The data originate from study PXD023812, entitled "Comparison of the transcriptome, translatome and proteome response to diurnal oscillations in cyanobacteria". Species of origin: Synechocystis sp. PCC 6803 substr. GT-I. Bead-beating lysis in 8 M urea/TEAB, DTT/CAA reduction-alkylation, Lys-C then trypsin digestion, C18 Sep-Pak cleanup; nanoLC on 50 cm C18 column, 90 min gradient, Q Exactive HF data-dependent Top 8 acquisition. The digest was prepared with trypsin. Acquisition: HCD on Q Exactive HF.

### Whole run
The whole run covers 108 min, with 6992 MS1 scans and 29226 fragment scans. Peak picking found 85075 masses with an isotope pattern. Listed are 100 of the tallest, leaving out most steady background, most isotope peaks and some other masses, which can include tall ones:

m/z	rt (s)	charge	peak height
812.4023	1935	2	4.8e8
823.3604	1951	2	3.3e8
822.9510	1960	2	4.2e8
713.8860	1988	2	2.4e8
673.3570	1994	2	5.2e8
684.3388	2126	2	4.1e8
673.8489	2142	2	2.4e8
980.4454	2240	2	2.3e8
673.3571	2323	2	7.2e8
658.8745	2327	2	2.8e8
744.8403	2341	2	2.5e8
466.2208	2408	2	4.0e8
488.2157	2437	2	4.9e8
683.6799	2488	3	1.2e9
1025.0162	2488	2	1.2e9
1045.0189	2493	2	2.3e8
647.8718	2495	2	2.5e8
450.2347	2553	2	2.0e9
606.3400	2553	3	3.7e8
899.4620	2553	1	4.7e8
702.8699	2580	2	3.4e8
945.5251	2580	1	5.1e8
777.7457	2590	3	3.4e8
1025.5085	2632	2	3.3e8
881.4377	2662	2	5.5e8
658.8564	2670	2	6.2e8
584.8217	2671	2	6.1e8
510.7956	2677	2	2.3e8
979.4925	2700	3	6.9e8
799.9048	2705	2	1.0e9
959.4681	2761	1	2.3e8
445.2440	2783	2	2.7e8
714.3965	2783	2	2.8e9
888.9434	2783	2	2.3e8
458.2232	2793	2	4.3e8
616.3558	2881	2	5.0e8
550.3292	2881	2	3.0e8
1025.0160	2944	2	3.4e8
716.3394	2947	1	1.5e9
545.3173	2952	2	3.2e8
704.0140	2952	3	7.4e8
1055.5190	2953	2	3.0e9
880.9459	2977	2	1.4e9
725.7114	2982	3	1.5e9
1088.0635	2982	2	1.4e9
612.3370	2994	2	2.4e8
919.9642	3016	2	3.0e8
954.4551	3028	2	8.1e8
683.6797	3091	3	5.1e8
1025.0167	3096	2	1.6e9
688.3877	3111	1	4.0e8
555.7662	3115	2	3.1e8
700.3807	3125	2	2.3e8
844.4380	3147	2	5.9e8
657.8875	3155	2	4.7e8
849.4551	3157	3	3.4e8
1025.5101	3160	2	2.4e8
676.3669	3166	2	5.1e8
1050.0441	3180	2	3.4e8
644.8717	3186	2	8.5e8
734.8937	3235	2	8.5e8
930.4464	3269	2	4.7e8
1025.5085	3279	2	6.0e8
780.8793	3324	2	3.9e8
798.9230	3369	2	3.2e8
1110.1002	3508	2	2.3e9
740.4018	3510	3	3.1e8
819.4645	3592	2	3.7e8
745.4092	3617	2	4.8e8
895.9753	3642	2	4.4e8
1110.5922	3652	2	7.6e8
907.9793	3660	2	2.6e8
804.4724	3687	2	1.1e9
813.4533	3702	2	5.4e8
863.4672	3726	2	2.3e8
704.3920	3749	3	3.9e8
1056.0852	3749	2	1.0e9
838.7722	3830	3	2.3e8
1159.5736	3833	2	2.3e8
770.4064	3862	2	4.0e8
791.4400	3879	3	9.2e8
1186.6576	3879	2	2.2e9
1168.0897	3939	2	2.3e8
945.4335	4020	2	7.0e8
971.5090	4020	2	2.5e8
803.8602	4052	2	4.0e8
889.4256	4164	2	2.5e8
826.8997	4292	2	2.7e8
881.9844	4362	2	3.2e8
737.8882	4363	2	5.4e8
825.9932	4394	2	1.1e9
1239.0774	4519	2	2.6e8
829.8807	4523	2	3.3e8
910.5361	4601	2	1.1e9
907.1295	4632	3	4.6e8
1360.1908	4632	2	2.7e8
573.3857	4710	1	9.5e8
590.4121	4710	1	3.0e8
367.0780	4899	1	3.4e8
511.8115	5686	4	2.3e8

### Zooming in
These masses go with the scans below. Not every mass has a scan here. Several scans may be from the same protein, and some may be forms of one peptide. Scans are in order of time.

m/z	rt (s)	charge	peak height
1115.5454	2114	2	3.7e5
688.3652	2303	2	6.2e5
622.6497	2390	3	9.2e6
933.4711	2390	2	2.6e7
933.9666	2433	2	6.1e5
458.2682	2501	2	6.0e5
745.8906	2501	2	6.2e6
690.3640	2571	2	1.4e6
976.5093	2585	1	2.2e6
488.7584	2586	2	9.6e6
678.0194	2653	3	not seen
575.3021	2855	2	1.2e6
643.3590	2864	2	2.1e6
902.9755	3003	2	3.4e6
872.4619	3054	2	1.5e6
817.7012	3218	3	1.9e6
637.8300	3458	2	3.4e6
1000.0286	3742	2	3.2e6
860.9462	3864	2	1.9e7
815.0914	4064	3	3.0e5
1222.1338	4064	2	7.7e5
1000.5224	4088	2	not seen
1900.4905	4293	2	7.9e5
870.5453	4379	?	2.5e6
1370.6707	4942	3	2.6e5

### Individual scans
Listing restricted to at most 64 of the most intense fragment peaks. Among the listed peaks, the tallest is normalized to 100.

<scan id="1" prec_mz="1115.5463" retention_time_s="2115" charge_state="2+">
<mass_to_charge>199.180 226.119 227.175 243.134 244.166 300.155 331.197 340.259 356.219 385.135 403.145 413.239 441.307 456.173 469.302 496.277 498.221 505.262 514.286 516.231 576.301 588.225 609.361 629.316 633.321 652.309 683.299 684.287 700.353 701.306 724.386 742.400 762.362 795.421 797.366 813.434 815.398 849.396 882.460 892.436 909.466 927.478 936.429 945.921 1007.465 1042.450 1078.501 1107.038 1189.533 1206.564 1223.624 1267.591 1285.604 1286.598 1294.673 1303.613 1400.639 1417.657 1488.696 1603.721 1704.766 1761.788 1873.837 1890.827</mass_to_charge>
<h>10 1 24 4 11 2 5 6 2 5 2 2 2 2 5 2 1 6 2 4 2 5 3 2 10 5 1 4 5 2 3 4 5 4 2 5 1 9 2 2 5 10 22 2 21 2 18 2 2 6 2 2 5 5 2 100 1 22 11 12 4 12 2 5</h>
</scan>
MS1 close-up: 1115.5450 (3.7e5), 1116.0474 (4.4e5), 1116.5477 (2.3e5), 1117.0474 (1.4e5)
Labelled peaks:
- y_2, 244.166
- y_3, 331.197
- y_5, 505.262
- y_6, 576.301
- y_7, 633.321
- y_8, 762.362
- y_9, 849.396
- y_10, 936.429
- y_11, 1007.465
- y_12, 1078.501
- y_13, 1206.564
- y_14, 1303.613
- y_14^2, 652.309
- y_15, 1417.657
- y_16, 1488.696
- y_17, 1603.721
- y_18, 1704.766
- y_19, 1761.788
- y_20, 1890.827
- y_20^2, 945.921
- b_2, 227.175
- b_3, 340.259
- b_4, 469.302
- b_7, 742.400
- b_8, 813.434
- b_9, 927.478
- b_12, 1223.624
- b_13, 1294.673
- y_13-17, 1189.533
- y_14-18, 1285.604
- y_14-17, 1286.598
- y_15-17, 1400.639
- b_6-18, 609.361
- b_7-18, 724.386
- b_8-18, 795.421
- b_9-18, 909.466
- a_2, 199.180
- a_4, 441.307
- prec-17^2, 1107.038
- int PQ, 226.119
- int IE, 243.134
- int IEG, 300.155
- int LIE, 356.219
- int EGTN[Deamidated], 403.145
- int LIEG, 413.239
Interpretation: LLIEGTN[Deamidated]ANPQAASSEGASSSPK
Posterior probability: 99%
From: Slr1702 protein (slr1702, P73200)

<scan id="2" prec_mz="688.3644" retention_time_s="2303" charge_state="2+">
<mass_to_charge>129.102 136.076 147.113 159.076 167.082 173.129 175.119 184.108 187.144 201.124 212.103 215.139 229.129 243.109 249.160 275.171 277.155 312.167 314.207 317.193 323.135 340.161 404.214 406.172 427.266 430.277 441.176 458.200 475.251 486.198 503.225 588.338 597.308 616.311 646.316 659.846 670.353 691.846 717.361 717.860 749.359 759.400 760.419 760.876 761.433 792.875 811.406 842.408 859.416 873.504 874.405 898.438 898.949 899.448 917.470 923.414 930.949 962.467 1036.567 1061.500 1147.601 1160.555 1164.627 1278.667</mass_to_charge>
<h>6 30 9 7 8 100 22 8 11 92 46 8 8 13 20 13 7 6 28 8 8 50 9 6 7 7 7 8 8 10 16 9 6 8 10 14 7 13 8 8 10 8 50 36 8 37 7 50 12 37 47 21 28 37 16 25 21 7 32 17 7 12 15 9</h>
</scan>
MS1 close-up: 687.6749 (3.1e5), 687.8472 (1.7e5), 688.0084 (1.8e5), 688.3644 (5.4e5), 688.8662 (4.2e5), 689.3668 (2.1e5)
Labelled peaks:
- y_1, 147.113
- y_3, 275.171
- y_4, 404.214
- y_5, 475.251
- y_6, 588.338
- y_8, 760.419
- y_9, 873.504
- y_10, 1036.567
- y_11, 1164.627
- y_12, 1278.667
- b_2, 212.103
- b_3, 340.161
- b_4, 503.225
- b_5, 616.311
- y_1-18, 129.102
- y_2-17, 201.124
- y_11-17, 1147.601
- b_3-17, 323.135
- b_4-17, 486.198
- a_2, 184.108
- a_3, 312.167
- int NQY, 406.172
- Imm-Y, 136.076
Interpretation: PNQYIATLAEGAK
Posterior probability: 99%
From: DNA-directed RNA polymerase subunit alpha (rpoA, P73297)

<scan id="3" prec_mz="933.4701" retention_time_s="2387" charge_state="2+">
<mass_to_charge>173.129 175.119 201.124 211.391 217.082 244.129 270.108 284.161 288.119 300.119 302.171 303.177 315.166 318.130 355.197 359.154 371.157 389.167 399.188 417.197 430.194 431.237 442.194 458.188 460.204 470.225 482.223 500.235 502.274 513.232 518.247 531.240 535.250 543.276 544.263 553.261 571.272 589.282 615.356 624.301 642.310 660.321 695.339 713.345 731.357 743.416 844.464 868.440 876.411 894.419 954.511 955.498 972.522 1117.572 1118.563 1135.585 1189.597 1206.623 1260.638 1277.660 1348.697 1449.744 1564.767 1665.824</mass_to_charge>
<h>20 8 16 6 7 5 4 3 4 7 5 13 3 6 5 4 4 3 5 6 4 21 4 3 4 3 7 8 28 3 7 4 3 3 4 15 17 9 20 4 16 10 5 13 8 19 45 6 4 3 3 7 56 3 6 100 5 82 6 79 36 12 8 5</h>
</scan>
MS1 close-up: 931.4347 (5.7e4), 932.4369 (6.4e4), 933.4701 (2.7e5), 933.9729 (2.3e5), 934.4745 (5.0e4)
Labelled peaks:
- y_1, 175.119
- y_2, 303.177
- y_3, 431.237
- y_4, 502.274
- y_5, 615.356
- y_6, 743.416
- y_7, 844.464
- y_8, 972.522
- y_9, 1135.585
- y_10, 1206.623
- y_11, 1277.660
- y_12, 1348.697
- y_13, 1449.744
- y_14, 1564.767
- y_15, 1665.824
- b_2, 201.124
- b_3, 302.171
- b_4, 417.197
- b_5, 518.247
- b_6, 589.282
- b_7, 660.321
- b_8, 731.357
- b_9, 894.419
- y_8-18, 954.511
- y_8-17, 955.498
- y_9-18, 1117.572
- y_9-17, 1118.563
- y_10-17, 1189.597
- y_11-17, 1260.638
- b_3-18, 284.161
- b_4-18, 399.188
- b_5-18, 500.235
- b_6-18, 571.272
- b_7-18, 642.310
- b_8-18, 713.345
- b_9-18, 876.411
- a_2, 173.129
- int TD, 217.082
- int TAA, 244.129
- int DTA-18, 270.108
- int DTA, 288.119
- int TDT-18, 300.119
- int TAAA, 315.166
- int TDT, 318.130
- int DTAA, 359.154
- int TDTA, 389.167
Interpretation: SLTDTAAAYQTQLAQQR
Posterior probability: 99%
From: Membrane-associated protein Vipp1 (vipp1, Q55707)

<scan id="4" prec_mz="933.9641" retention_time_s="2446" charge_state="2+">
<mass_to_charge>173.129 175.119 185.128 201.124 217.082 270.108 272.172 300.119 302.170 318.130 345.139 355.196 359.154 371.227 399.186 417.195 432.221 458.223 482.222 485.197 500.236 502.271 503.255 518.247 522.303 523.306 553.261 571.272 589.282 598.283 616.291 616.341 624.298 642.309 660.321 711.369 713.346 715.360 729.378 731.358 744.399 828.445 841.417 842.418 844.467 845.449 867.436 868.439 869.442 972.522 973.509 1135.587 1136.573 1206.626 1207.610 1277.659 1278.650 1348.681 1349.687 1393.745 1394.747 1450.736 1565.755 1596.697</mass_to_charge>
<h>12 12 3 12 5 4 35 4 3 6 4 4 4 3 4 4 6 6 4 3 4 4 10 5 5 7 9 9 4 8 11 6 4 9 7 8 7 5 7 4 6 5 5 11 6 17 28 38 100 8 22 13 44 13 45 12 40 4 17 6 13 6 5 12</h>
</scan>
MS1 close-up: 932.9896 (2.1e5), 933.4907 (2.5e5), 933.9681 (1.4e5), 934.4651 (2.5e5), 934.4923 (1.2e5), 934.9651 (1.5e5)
Relative to scan 3, the neutral mass is about 0.99 Da heavier. Recurring here: that scan's b_2, b_3, b_4, b_5, b_6, b_7, b_8 and y_1. Shifted by that mass: scan 3's y_3 to 432.221, y_4 to 503.255, y_5 to 616.341, y_6 to 744.399, y_7 to 845.449.
Labelled peaks:
- y_1, 175.119
- y_3, 432.221
- y_4, 503.255
- y_5, 616.341
- y_6, 744.399
- y_7, 845.449
- y_8, 973.509
- y_9, 1136.573
- y_10, 1207.610
- y_11, 1278.650
- y_12, 1349.687
- y_13, 1450.736
- y_14, 1565.755
- b_2, 201.124
- b_3, 302.170
- b_4, 417.195
- b_5, 518.247
- b_6, 589.282
- b_7, 660.321
- b_8, 731.358
- b_4-18, 399.186
- b_5-18, 500.236
- b_6-18, 571.272
- b_7-18, 642.309
- b_8-18, 713.346
- a_2, 173.129
- int LA, 185.128
- int TD, 217.082
- int TDT-18, 300.119
- int TDT, 318.130
- int DTAA, 359.154
Interpretation: SLTDTAAAYQTQLAQQ[Deamidated]R
Posterior probability: 50%
Lower-ranked matches: SLTDTAAAYQTQLAQ[Deamidated]QR [45%]
Same sequence; the site is what is uncertain.
From: Membrane-associated protein Vipp1 (vipp1, Q55707)

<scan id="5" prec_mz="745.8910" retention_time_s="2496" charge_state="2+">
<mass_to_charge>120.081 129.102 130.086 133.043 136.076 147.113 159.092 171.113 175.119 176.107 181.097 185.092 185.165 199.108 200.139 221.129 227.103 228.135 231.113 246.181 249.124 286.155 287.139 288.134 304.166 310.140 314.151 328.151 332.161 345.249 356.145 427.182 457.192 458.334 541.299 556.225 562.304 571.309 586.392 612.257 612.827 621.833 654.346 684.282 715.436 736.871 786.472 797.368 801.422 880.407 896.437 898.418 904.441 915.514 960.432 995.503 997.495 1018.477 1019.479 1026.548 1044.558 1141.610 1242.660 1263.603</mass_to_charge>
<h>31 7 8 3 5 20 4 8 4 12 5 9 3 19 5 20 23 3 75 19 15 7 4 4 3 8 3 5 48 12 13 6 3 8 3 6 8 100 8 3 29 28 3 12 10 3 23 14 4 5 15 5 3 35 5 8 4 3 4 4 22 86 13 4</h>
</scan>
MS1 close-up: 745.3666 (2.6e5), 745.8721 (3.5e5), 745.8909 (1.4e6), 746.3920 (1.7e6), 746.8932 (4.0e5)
Labelled peaks:
- y_1, 147.113
- y_2, 246.181
- y_3, 345.249
- y_4, 458.334
- y_5, 586.392
- y_6, 715.436
- y_7, 786.472
- y_8, 915.514
- y_9, 1044.558
- y_10, 1141.610
- y_10^2, 571.309
- y_11, 1242.660
- y_11^2, 621.833
- b_2, 249.124
- y_1-18, 129.102
- y_1-17, 130.086
- y_9-18, 1026.548
- y_10-18^2, 562.304
- y_11-18^2, 612.827
- b_2-18, 231.113
- b_3-18, 332.161
- a_2, 221.129
- int TP-28, 171.113
- int TP-18, 181.097
- int TP, 199.108
- int PE, 227.103
- int TPE-18, 310.140
- int TPE, 328.151
- int PEE, 356.145
- int PEEA, 427.182
- int TPEE, 457.192
- int PEEAE, 556.225
- int PEEAEQ, 684.282
- Imm-F, 120.081
Interpretation: FTTPEEAEQIVVK
Posterior probability: 99%
From: Cation or drug efflux system protein (slr0369, Q55584)

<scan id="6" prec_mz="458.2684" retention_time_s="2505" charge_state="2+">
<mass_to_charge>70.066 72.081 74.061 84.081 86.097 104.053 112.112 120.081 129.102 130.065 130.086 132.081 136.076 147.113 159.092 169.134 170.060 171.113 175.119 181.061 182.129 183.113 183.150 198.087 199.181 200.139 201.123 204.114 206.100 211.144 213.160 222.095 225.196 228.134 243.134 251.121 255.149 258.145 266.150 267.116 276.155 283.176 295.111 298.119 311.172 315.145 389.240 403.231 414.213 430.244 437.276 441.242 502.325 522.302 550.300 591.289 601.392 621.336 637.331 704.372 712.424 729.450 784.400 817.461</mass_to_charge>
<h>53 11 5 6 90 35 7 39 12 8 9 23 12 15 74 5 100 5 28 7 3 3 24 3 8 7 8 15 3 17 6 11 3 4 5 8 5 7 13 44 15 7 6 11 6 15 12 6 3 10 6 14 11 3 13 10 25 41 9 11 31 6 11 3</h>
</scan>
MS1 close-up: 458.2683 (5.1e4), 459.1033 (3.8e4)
Labelled peaks:
- y_1, 147.113
- y_2, 276.155
- y_3, 389.240
- y_4, 502.325
- y_5, 601.392
- y_6, 729.450
- b_2, 315.145
- b_3, 414.213
- y_1-18, 129.102
- y_1-17, 130.086
- y_2-18, 258.145
- y_6-17, 712.424
- b_2-17, 298.119
- Imm-V, 72.081
- Imm-K-17, 84.081
- Imm-L/I, 86.097
- Imm-W, 159.092
Interpretation: WQVLLEK
Posterior probability: 99%
From: Slr1702 protein (slr1702, P73200)
Apparently also in the isolation window: MYAFLDR/2 at m/z 458.22, with y_1 175.119, b_2 295.111, y_3 403.231, y_4 550.300, y_5 621.336, y_6 784.400

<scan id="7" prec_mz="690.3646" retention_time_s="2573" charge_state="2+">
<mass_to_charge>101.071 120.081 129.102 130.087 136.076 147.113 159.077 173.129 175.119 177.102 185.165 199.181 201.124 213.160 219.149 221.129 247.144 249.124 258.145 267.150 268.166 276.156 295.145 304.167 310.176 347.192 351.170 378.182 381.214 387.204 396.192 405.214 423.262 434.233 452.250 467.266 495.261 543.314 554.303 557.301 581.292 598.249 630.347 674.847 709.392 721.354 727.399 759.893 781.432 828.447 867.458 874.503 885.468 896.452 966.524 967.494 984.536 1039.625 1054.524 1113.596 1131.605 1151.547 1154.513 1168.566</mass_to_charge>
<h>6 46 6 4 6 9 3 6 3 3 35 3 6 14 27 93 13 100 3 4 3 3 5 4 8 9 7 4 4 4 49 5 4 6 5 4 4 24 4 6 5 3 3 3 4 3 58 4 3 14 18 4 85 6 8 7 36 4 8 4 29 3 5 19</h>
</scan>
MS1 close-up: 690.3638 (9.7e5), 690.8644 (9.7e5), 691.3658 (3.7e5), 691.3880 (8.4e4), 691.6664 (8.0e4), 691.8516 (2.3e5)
Labelled peaks:
- y_1, 147.113
- y_2, 276.156
- y_3, 347.192
- y_5, 543.314
- y_6, 630.347
- y_7, 727.399
- y_8, 828.447
- y_9, 885.468
- y_10, 984.536
- y_11, 1131.605
- b_2, 249.124
- b_3, 396.192
- b_4, 495.261
- y_1-18, 129.102
- y_1-17, 130.087
- y_2-18, 258.145
- y_7-18, 709.392
- y_9-18, 867.458
- y_9-18^2, 434.233
- y_10-18, 966.524
- y_11-18, 1113.596
- y_11-18^2, 557.301
- b_3-18, 378.182
- a_2, 221.129
- a_4, 467.266
- int GT, 159.077
- int FV-28, 219.149
- int FV, 247.144
- int FF-28, 267.150
- int PVA, 268.166
- int FF, 295.145
- int FVG, 304.167
- int PSPV, 381.214
- int FVGT, 405.214
- int PSPVA, 452.250
- int PSPVAE, 581.292
- Imm-F, 120.081
Interpretation: TFFVGTPSPVAEK
Posterior probability: 99%
From: Methionine aminopeptidase A (slr0918, P53579)
Apparently also in the isolation window: LVNSADNLMIYK/2 at m/z 690.86, with b_2 213.160, y_2 310.176, y_3 423.262, y_4 554.303, y_6 781.432, y_7 896.452, y_8 967.494, y_9 1054.524, y_10 1168.566

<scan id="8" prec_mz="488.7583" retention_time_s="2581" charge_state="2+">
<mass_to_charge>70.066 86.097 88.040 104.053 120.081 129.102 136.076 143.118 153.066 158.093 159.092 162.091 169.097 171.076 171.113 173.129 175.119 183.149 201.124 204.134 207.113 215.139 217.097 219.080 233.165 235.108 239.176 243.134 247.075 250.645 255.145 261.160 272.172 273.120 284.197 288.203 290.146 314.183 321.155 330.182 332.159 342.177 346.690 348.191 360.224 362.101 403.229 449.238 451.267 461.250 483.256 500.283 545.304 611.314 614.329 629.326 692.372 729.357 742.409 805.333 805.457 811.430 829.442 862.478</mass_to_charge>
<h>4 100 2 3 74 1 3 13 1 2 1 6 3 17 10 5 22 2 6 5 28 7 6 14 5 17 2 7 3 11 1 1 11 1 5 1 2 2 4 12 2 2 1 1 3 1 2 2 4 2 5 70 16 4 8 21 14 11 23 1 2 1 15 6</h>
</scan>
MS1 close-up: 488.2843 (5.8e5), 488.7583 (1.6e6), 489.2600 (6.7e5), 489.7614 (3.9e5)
Labelled peaks:
- y_1, 175.119
- y_2, 290.146
- y_3, 403.229
- y_4, 500.283
- y_4^2, 250.645
- y_5, 629.326
- y_6, 742.409
- y_7, 829.442
- b_2, 235.108
- b_3, 348.191
- y_1-17, 158.093
- y_2-17, 273.120
- y_4-17, 483.256
- y_5-18, 611.314
- y_7-18, 811.430
- b_2-18, 217.097
- b_3-18, 330.182
- a_2, 207.113
- int SL-28, 173.129
- int SL, 201.124
- int LE-28, 215.139
- int LE, 243.134
- Imm-P, 70.066
- Imm-L/I, 86.097
- Imm-D, 88.040
- Imm-F, 120.081
Interpretation: FSLEPLDR
Posterior probability: 99%
From: DNA-directed RNA polymerase subunit alpha (rpoA, P73297)

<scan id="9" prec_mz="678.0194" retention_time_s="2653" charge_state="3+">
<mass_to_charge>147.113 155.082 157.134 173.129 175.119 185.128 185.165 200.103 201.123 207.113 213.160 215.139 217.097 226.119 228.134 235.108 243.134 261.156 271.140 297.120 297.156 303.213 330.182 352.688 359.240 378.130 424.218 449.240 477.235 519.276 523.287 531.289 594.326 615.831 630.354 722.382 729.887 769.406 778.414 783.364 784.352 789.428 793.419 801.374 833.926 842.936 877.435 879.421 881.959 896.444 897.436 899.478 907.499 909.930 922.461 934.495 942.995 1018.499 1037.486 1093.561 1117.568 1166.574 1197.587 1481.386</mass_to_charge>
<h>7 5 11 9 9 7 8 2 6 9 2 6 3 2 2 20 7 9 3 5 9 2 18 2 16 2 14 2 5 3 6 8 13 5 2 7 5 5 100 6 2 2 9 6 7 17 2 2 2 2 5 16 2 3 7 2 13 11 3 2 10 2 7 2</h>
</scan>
Compared with scan 8, this peptide measures about 1055.53 Da heavier. Recurring here: scan 8's b_2 and y_1. Shifted by that mass, divided by the ion's charge: that scan's y_4^2 to 778.414 (y_15^2 here).
Labelled peaks:
- y_1, 175.119
- y_3, 359.240
- y_5, 531.289
- y_6, 630.354
- y_12^2, 615.831
- y_14^2, 729.887
- y_15^2, 778.414
- y_16^2, 842.936
- y_17^2, 899.478
- y_18^2, 942.995
- b_2, 235.108
- b_4, 477.235
- y_15-18^2, 769.406
- y_16-18^2, 833.926
- b_2-18, 217.097
- b_3-18, 330.182
- a_2, 207.113
- a_4, 449.240
- int AL-28, 157.134
- int SL-28, 173.129
- int AL, 185.128
- int SL, 201.123
- int LE-28, 215.139
- int LE, 243.134
Interpretation: FSLEPLDRGQGTTVGN[Deamidated]ALR
Posterior probability: 98%
From: DNA-directed RNA polymerase subunit alpha (rpoA, P73297)

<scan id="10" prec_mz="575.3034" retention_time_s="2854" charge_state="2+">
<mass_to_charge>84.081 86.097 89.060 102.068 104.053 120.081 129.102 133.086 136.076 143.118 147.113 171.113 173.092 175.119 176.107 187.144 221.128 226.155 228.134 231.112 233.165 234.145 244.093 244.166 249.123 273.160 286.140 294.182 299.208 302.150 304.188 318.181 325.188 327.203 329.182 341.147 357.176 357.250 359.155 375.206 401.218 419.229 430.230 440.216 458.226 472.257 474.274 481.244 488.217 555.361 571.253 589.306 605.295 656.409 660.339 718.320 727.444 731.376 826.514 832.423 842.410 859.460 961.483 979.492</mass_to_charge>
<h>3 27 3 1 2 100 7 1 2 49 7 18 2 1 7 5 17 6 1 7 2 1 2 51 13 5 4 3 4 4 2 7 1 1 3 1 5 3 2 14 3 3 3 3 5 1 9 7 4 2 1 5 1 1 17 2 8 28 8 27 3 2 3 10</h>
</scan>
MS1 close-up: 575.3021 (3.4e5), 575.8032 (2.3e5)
Labelled peaks:
- y_1, 147.113
- y_2, 244.166
- y_3, 375.206
- y_4, 474.274
- y_5, 589.306
- y_6, 660.339
- y_7, 731.376
- y_8, 832.423
- y_9, 979.492
- b_2, 171.113
- b_3, 318.181
- b_4, 419.229
- y_1-18, 129.102
- y_2-18, 226.155
- y_9-18, 961.483
- y_9-18^2, 481.244
- b_4-18, 401.218
- b_5-18, 472.257
- a_2, 143.118
- int TA, 173.092
- int FT-28, 221.128
- int FT-18, 231.112
- int FT, 249.123
- int ADV, 286.140
- int AADV, 357.176
- int TAAD, 359.155
- Imm-K-17, 84.081
- Imm-L/I, 86.097
- Imm-M, 104.053
- Imm-F, 120.081
Interpretation: GLFTAADVMPK
Posterior probability: 99%
From: (S)-8-amino-7-oxononanoate synthase BioU (bioU, Q55650)

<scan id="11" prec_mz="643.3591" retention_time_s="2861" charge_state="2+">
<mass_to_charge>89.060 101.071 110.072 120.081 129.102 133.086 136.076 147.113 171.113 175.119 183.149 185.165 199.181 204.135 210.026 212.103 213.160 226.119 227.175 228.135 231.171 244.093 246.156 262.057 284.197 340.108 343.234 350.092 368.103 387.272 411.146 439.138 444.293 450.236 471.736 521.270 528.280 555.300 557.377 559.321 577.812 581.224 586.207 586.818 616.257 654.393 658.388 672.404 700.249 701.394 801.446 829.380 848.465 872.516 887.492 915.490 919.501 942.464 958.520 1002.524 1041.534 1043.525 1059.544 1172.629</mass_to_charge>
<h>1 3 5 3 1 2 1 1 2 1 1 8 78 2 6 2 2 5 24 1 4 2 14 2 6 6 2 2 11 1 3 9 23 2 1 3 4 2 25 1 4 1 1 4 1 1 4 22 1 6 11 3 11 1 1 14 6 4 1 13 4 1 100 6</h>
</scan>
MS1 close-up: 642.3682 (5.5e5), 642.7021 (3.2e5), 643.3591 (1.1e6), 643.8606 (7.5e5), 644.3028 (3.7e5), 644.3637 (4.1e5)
Labelled peaks:
- y_2, 231.171
- y_3, 387.272
- y_4, 444.293
- y_5, 557.377
- y_6, 672.404
- y_7, 801.446
- y_8, 915.490
- y_9, 1002.524
- y_10, 1059.544
- y_11, 1172.629
- y_11^2, 586.818
- b_2, 227.175
- b_3, 284.197
- b_10^2, 528.280
- y_2-18, 213.160
- y_6-18, 654.393
- y_10-18, 1041.534
- y_10-18^2, 521.270
- y_11-18^2, 577.812
- a_2, 199.181
- int LG, 171.113
- int NE, 244.093
Interpretation: LLGSNEDIGRLV
Posterior probability: 99%
From: Sll0493 protein (sll0493, Q55496)

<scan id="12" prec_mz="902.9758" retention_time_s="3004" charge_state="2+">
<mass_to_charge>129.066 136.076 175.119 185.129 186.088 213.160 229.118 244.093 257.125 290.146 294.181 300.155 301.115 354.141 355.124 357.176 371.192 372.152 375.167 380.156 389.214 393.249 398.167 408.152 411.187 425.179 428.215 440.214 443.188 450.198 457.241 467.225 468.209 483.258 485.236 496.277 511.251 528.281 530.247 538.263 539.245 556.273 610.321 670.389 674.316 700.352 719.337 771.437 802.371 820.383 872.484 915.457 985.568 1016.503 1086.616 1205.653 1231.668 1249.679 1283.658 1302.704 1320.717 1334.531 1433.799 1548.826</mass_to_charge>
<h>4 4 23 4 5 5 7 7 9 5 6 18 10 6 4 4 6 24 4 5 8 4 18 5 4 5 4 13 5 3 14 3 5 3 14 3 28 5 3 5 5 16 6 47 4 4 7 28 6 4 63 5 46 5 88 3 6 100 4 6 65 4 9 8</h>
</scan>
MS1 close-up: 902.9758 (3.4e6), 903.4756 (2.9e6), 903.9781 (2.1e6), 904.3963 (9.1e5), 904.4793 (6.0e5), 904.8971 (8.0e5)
Labelled peaks:
- y_1, 175.119
- y_2, 290.146
- y_3, 389.214
- y_6, 670.389
- y_7, 771.437
- y_8, 872.484
- y_9, 985.568
- y_10, 1086.616
- y_11, 1249.679
- y_12, 1320.717
- y_13, 1433.799
- y_14, 1548.826
- b_2, 129.066
- b_3, 257.125
- b_4, 372.152
- b_5, 485.236
- b_6, 556.273
- b_7, 719.337
- b_8, 820.383
- y_11-18, 1231.668
- y_12-18, 1302.704
- b_4-18, 354.141
- b_4-17, 355.124
- b_5-18, 467.225
- b_5-17, 468.209
- b_6-18, 538.263
- b_6-17, 539.245
- b_8-18, 802.371
- b_9-18, 915.457
- b_10-18, 1016.503
- a_5, 457.241
- a_6, 528.281
- int LA, 185.129
- int GQ, 186.088
- int IV, 213.160
- int DL, 229.118
- int QD, 244.093
- int DLA, 300.155
- int GQD, 301.115
- int QDL, 357.176
- int TTPA, 371.192
- int QDLA, 428.215
- int PAIVD, 496.277
- Imm-Y, 136.076
Interpretation: AGQDLAYTLTTPAIVDR
Posterior probability: 99%
From: Sll0493 protein (sll0493, Q55496)

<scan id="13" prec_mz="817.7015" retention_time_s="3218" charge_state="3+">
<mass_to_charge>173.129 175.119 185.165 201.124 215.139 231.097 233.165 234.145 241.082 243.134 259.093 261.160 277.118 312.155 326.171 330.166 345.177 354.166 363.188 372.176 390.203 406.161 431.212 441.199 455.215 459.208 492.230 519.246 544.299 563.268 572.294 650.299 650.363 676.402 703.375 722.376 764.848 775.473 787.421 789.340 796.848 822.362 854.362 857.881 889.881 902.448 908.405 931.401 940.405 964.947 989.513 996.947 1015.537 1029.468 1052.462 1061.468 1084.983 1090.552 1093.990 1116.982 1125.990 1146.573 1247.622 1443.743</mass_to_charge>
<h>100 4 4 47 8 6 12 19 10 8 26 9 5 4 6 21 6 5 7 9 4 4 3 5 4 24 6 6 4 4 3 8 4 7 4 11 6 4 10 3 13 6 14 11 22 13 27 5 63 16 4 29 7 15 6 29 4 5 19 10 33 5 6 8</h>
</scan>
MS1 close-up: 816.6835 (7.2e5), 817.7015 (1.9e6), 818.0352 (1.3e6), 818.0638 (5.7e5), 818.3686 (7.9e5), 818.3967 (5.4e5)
Labelled peaks:
- y_2, 234.145
- y_3, 363.188
- y_4, 492.230
- y_5, 563.268
- y_6, 650.299
- y_13^2, 796.848
- y_14^2, 854.362
- y_15^2, 889.881
- y_16^2, 940.405
- y_17^2, 996.947
- y_18^2, 1061.468
- y_19^2, 1125.990
- b_2, 201.124
- b_3, 330.166
- b_4, 459.208
- b_5, 572.294
- y_3-18, 345.177
- y_13-64^2, 764.848
- y_14-64^2, 822.362
- y_15-64^2, 857.881
- y_16-64^2, 908.405
- y_16-18^2, 931.401
- y_17-64^2, 964.947
- y_18-64^2, 1029.468
- y_18-18^2, 1052.462
- y_19-64^2, 1093.990
- y_19-18^2, 1116.982
- b_3-18, 312.155
- b_4-18, 441.199
- a_2, 173.129
- a_4, 431.212
- a_5, 544.299
- int IT, 215.139
- int TE, 231.097
- int EE-18, 241.082
- int LE, 243.134
- int EE, 259.093
- int LEE-18, 354.166
- int LEE, 372.176
Interpretation: SLEEITADTERDFFM[Oxidation]SAEESK
Posterior probability: 99%
From: ATP-dependent Clp protease proteolytic subunit 1 (clpP1, P54416)

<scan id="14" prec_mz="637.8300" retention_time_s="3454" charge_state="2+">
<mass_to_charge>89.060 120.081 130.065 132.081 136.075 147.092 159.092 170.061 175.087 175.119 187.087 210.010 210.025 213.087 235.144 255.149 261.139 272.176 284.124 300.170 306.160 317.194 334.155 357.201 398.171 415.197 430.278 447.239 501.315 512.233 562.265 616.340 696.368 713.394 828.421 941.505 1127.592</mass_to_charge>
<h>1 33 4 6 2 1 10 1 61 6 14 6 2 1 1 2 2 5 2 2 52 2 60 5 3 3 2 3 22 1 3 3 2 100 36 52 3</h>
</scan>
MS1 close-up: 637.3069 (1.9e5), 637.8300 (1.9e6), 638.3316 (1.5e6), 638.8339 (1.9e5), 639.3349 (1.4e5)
Labelled peaks:
- y_1, 175.119
- y_3, 317.194
- y_4, 430.278
- y_5, 501.315
- y_6, 616.340
- y_7, 713.394
- y_7^2, 357.201
- y_8, 828.421
- y_9, 941.505
- y_10, 1127.592
- b_2, 334.155
- b_3, 447.239
- b_4, 562.265
- y_3-17, 300.170
- y_7-17, 696.368
- a_2, 306.160
- int DP, 213.087
- int PDA, 284.124
- int WLD, 415.197
- Imm-F, 120.081
- Imm-W, 159.092
Interpretation: FWLDPDALAAR
Posterior probability: 99%
From: Cation or drug efflux system protein (slr0369, Q55584)

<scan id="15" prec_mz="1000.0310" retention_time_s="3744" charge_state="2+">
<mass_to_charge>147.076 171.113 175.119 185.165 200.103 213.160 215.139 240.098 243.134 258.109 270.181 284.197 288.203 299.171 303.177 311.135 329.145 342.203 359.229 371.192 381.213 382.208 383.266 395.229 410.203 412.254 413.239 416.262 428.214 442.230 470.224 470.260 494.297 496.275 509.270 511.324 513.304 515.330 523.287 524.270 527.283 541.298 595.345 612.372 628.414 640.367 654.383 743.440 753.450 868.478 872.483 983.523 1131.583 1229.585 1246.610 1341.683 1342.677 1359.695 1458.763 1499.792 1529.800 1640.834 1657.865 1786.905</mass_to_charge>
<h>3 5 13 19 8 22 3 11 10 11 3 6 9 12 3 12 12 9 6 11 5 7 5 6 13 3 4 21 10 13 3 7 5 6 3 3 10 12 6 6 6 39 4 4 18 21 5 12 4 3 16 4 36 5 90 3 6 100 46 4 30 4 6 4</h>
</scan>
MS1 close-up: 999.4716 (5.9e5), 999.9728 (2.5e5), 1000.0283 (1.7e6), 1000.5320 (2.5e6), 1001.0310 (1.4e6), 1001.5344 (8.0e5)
Labelled peaks:
- y_1, 175.119
- y_2, 288.203
- y_3, 416.262
- y_4, 515.330
- y_5, 628.414
- y_6, 743.440
- y_7, 872.483
- y_9, 1131.583
- y_10, 1246.610
- y_11, 1359.695
- y_12, 1458.763
- y_13, 1529.800
- y_14, 1657.865
- y_15, 1786.905
- b_2, 213.160
- b_3, 342.203
- b_4, 470.260
- b_5, 541.298
- b_6, 640.367
- b_7, 753.450
- b_8, 868.478
- y_8-17, 983.523
- y_10-17, 1229.585
- y_11-18, 1341.683
- y_11-17, 1342.677
- y_14-17, 1640.834
- b_5-18, 523.287
- b_5-17, 524.270
- a_2, 185.165
- a_5, 513.304
- a_6, 612.372
- int AV, 171.113
- int QA, 200.103
- int LE-28, 215.139
- int EQ-18, 240.098
- int LE, 243.134
- int EQ, 258.109
- int AVI, 284.197
- int QAV, 299.171
- int EQA-18, 311.135
- int EQA, 329.145
- int LEQ, 371.192
- int QAVI, 412.254
- int EQAV, 428.214
- int LEQA, 442.230
Interpretation: VLEQAVIDMQEDLVQLR
Posterior probability: 99%
From: Membrane-associated protein Vipp1 (vipp1, Q55707)

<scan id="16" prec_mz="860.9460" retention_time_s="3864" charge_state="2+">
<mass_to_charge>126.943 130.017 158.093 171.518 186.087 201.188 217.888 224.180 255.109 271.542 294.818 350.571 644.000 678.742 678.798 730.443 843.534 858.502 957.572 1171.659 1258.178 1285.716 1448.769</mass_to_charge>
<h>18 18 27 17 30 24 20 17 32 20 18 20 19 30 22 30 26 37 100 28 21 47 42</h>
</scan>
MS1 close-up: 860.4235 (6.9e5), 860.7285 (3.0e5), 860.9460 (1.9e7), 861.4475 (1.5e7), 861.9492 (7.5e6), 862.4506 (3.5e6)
Labelled peaks:
- y_6, 730.443
- y_7, 858.502
- y_8, 957.572
- y_10, 1171.659
- y_11, 1285.716
- y_12, 1448.769
- b_2, 186.087
- b_3-18, 255.109
- a_2, 158.093
Interpretation: NASYNDVVQLLDTLR
Posterior probability: 99%
From: Putative biopolymer transport protein ExbD (slr0678, P72942)

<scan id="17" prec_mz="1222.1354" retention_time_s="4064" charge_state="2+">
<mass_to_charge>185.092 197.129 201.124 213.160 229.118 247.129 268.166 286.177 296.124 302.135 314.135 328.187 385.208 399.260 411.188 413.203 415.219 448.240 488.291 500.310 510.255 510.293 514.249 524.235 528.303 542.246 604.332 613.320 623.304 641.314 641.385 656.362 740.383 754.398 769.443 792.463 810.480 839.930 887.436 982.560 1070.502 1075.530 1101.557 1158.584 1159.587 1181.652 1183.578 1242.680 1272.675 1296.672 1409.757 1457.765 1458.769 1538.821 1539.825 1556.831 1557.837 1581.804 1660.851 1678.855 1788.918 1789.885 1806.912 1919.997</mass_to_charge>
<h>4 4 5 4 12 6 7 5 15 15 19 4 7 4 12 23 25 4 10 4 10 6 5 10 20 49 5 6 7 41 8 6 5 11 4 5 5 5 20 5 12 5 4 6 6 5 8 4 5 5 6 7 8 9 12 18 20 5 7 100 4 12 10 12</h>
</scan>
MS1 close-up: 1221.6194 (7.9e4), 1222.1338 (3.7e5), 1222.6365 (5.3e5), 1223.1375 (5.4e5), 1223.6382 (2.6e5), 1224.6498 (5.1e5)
Labelled peaks:
- y_2, 247.129
- y_8, 887.436
- b_3, 286.177
- b_4, 399.260
- b_9, 810.480
- b_11, 982.560
- b_13, 1181.652
- b_15, 1457.765
- b_16, 1556.831
- y_2-18, 229.118
- y_3-18, 328.187
- b_2-18, 197.129
- b_3-18, 268.166
- b_9-18, 792.463
- b_16-18, 1538.821
- b_15 13C, 1458.769
- b_16-18 13C, 1539.825
- b_16 13C, 1557.837
Interpretation: LTAIGPGTVTAAQFEVPSEVEVID
Posterior probability: 90%
From: DNA-directed RNA polymerase subunit alpha (rpoA, P73297)

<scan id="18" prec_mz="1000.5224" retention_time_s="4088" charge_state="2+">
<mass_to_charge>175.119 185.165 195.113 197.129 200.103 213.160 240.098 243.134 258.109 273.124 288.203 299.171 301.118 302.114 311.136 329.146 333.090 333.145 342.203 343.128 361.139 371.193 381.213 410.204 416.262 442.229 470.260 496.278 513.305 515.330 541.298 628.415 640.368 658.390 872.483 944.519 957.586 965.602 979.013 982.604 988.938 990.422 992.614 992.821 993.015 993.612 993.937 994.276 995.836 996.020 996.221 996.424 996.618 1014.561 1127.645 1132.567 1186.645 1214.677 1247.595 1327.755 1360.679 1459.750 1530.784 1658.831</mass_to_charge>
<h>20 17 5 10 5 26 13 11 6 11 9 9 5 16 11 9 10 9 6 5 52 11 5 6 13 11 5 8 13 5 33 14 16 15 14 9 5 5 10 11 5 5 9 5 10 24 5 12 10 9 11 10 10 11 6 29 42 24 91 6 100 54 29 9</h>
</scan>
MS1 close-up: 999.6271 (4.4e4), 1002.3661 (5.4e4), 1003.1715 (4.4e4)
Relative to scan 15, the neutral mass is about 0.98 Da heavier. Shared peaks include scan 15's b_5, b_6, y_1, y_2, y_3, y_4, y_5 and y_7. Shifted by that mass: that scan's y_9 to 1132.567, y_10 to 1247.595, y_11 to 1360.679, y_12 to 1459.750, y_13 to 1530.784.
Labelled peaks:
- y_1, 175.119
- y_2, 288.203
- y_3, 416.262
- y_4, 515.330
- y_5, 628.415
- y_7, 872.483
- y_9, 1132.567
- y_10, 1247.595
- y_11, 1360.679
- y_12, 1459.750
- y_13, 1530.784
- y_14, 1658.831
- b_2, 213.160
- b_3, 342.203
- b_4, 470.260
- b_5, 541.298
- b_6, 640.368
- a_2, 185.165
- a_5, 513.305
- int QA, 200.103
- int EQ-18, 240.098
- int LE, 243.134
- int EQ, 258.109
- int QAV, 299.171
- int EQA-18, 311.136
- int EQA, 329.146
- int LEQ, 371.193
- int LEQA, 442.229
Interpretation: VLEQAVIDMQ[Deamidated]EDLVQLR
Posterior probability: 98%
From: Membrane-associated protein Vipp1 (vipp1, Q55707)

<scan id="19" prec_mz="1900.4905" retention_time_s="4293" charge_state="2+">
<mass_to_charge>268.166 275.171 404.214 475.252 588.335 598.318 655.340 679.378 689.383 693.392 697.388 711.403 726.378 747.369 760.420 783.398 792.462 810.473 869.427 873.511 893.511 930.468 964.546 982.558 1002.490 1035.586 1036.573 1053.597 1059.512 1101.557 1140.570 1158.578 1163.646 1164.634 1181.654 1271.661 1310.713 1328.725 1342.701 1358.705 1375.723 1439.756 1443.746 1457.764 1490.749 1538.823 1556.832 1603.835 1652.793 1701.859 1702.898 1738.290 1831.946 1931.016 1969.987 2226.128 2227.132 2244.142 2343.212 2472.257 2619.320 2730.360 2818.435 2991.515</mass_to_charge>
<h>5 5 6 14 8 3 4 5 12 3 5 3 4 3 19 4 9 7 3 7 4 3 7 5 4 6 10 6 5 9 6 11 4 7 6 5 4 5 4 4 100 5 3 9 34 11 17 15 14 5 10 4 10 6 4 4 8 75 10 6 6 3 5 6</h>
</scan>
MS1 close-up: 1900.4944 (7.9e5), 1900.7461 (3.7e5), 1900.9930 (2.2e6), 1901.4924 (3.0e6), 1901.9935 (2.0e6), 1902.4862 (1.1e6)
Compared with scan 17, the neutral mass is about 1356.71 Da heavier. Recurring here: scan 17's b_9, b_11, b_13, b_15 and b_16. Moved by the same mass: scan 17's y_2 to 1603.835 (y_15 here), y_8 to 2244.142 (y_21 here).
Labelled peaks:
- y_3, 275.171
- y_4, 404.214
- y_5, 475.252
- y_6, 588.335
- y_7, 689.383
- y_8, 760.420
- y_9, 873.511
- y_10, 1036.573
- y_11, 1164.634
- y_13, 1375.723
- y_14, 1490.749
- y_15, 1603.835
- y_16, 1702.898
- y_17, 1831.946
- y_18, 1931.016
- y_21, 2244.142
- y_22, 2343.212
- y_23, 2472.257
- y_24, 2619.320
- y_26, 2818.435
- b_8, 711.403
- b_9, 810.473
- b_11, 982.558
- b_12, 1053.597
- b_13, 1181.654
- b_14, 1328.725
- b_15, 1457.764
- b_16, 1556.832
- y_13-17, 1358.705
- y_21-18, 2226.128
- y_21-17, 2227.132
- y_25-17, 2730.360
- b_3-18, 268.166
- b_8-18, 693.392
- b_9-18, 792.462
- b_10-18, 893.511
- b_11-18, 964.546
- b_12-18, 1035.586
- b_13-18, 1163.646
- b_14-18, 1310.713
- b_15-18, 1439.756
- b_16-18, 1538.823
Interpretation: LTAIGPGTVTAAQFEVPSEVEVIDPNQYIATLAEGAK
Posterior probability: 99%
From: DNA-directed RNA polymerase subunit alpha (rpoA, P73297)

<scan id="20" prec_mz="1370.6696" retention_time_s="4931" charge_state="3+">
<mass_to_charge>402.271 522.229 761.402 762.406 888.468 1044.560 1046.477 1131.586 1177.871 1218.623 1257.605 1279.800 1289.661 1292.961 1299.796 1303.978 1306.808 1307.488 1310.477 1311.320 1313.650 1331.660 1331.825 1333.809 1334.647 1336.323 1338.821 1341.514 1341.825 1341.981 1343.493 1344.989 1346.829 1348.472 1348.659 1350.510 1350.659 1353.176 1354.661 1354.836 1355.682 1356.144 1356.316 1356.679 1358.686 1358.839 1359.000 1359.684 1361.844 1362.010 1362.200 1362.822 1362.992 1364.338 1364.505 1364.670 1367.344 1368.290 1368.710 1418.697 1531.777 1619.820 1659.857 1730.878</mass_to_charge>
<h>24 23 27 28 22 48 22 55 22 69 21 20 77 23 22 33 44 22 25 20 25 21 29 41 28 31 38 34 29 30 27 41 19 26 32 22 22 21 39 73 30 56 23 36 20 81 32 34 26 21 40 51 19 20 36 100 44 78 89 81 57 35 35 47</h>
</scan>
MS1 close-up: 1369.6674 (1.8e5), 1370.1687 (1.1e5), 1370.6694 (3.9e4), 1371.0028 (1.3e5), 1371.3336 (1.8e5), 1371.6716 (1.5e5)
Labelled peaks:
- y_4, 402.271
- y_8, 888.468
- y_10, 1044.560
- y_11, 1131.586
- y_12, 1218.623
- y_13, 1289.661
- y_14, 1418.697
- y_15, 1531.777
- y_16, 1659.857
- y_17, 1730.878
- b_10, 1046.477
- prec-18^3, 1364.670
Interpretation: VLDMEATSQAAGELAGFGIENQFAQLEASSGVEDELAALK
Posterior probability: 90%
From: Membrane-associated protein Vipp1 (vipp1, Q55707)

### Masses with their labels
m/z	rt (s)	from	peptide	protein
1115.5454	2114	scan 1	LLIEGTN[Deamidated]ANPQAASSEGASSSPK	Slr1702 protein (P73200)
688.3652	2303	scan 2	PNQYIATLAEGAK	rpoA
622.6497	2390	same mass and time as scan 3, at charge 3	SLTDTAAAYQTQLAQQR	vipp1
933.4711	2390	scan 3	SLTDTAAAYQTQLAQQR	vipp1
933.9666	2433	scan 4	SLTDTAAAYQTQLAQQ[Deamidated]R (site uncertain)	vipp1
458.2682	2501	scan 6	WQVLLEK	Slr1702 protein (P73200)
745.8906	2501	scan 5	FTTPEEAEQIVVK	Cation or drug efflux system protein (Q55584)
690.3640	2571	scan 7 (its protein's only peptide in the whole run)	TFFVGTPSPVAEK	slr0918 (rests on one peptide)
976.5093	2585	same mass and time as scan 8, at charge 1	FSLEPLDR	rpoA
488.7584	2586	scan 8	FSLEPLDR	rpoA
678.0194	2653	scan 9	FSLEPLDRGQGTTVGN[Deamidated]ALR	rpoA
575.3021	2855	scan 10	GLFTAADVMPK	bioU
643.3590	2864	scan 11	LLGSNEDIGRLV	Sll0493 protein (Q55496)
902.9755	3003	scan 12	AGQDLAYTLTTPAIVDR	Sll0493 protein (Q55496)
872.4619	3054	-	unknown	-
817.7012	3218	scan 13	SLEEITADTERDFFM[Oxidation]SAEESK	clpP1
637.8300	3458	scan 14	FWLDPDALAAR	Cation or drug efflux system protein (Q55584)
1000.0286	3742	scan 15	VLEQAVIDMQEDLVQLR	vipp1
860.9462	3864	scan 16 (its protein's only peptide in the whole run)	NASYNDVVQLLDTLR	slr0678 (rests on one peptide)
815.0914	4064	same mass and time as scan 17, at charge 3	LTAIGPGTVTAAQFEVPSEVEVID	rpoA
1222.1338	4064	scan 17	LTAIGPGTVTAAQFEVPSEVEVID	rpoA
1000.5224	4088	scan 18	VLEQAVIDMQ[Deamidated]EDLVQLR	vipp1
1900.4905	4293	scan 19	LTAIGPGTVTAAQFEVPSEVEVIDPNQYIATLAEGAK	rpoA
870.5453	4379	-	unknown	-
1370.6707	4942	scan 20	VLDMEATSQAAGELAGFGIENQFAQLEASSGVEDELAALK	vipp1

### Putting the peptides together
- Scans 1 and 6: 2 peptides of Slr1702 protein (slr1702, P73200). These scans cover residues 184-190 and 212-234 of its 251 residues.
- Scans 2, 8, 9, 17 and 19: 5 peptides of DNA-directed RNA polymerase subunit alpha (rpoA, P73297). These scans cover residues 23-41 and 99-135 of its 314 residues.
- Scans 3, 4, 15, 18 and 20: 3 peptides of Membrane-associated protein Vipp1 (vipp1, Q55707). These scans cover residues 28-44, 96-112 and 175-214 of its 267 residues.
- Scans 5 and 14: 2 peptides of Cation or drug efflux system protein (slr0369, Q55584). These scans cover residues 196-206 and 250-262 of its 1083 residues.
- Scans 11 and 12: 2 peptides of Sll0493 protein (sll0493, Q55496). These scans cover residues 138-154 and 217-228 of its 228 residues.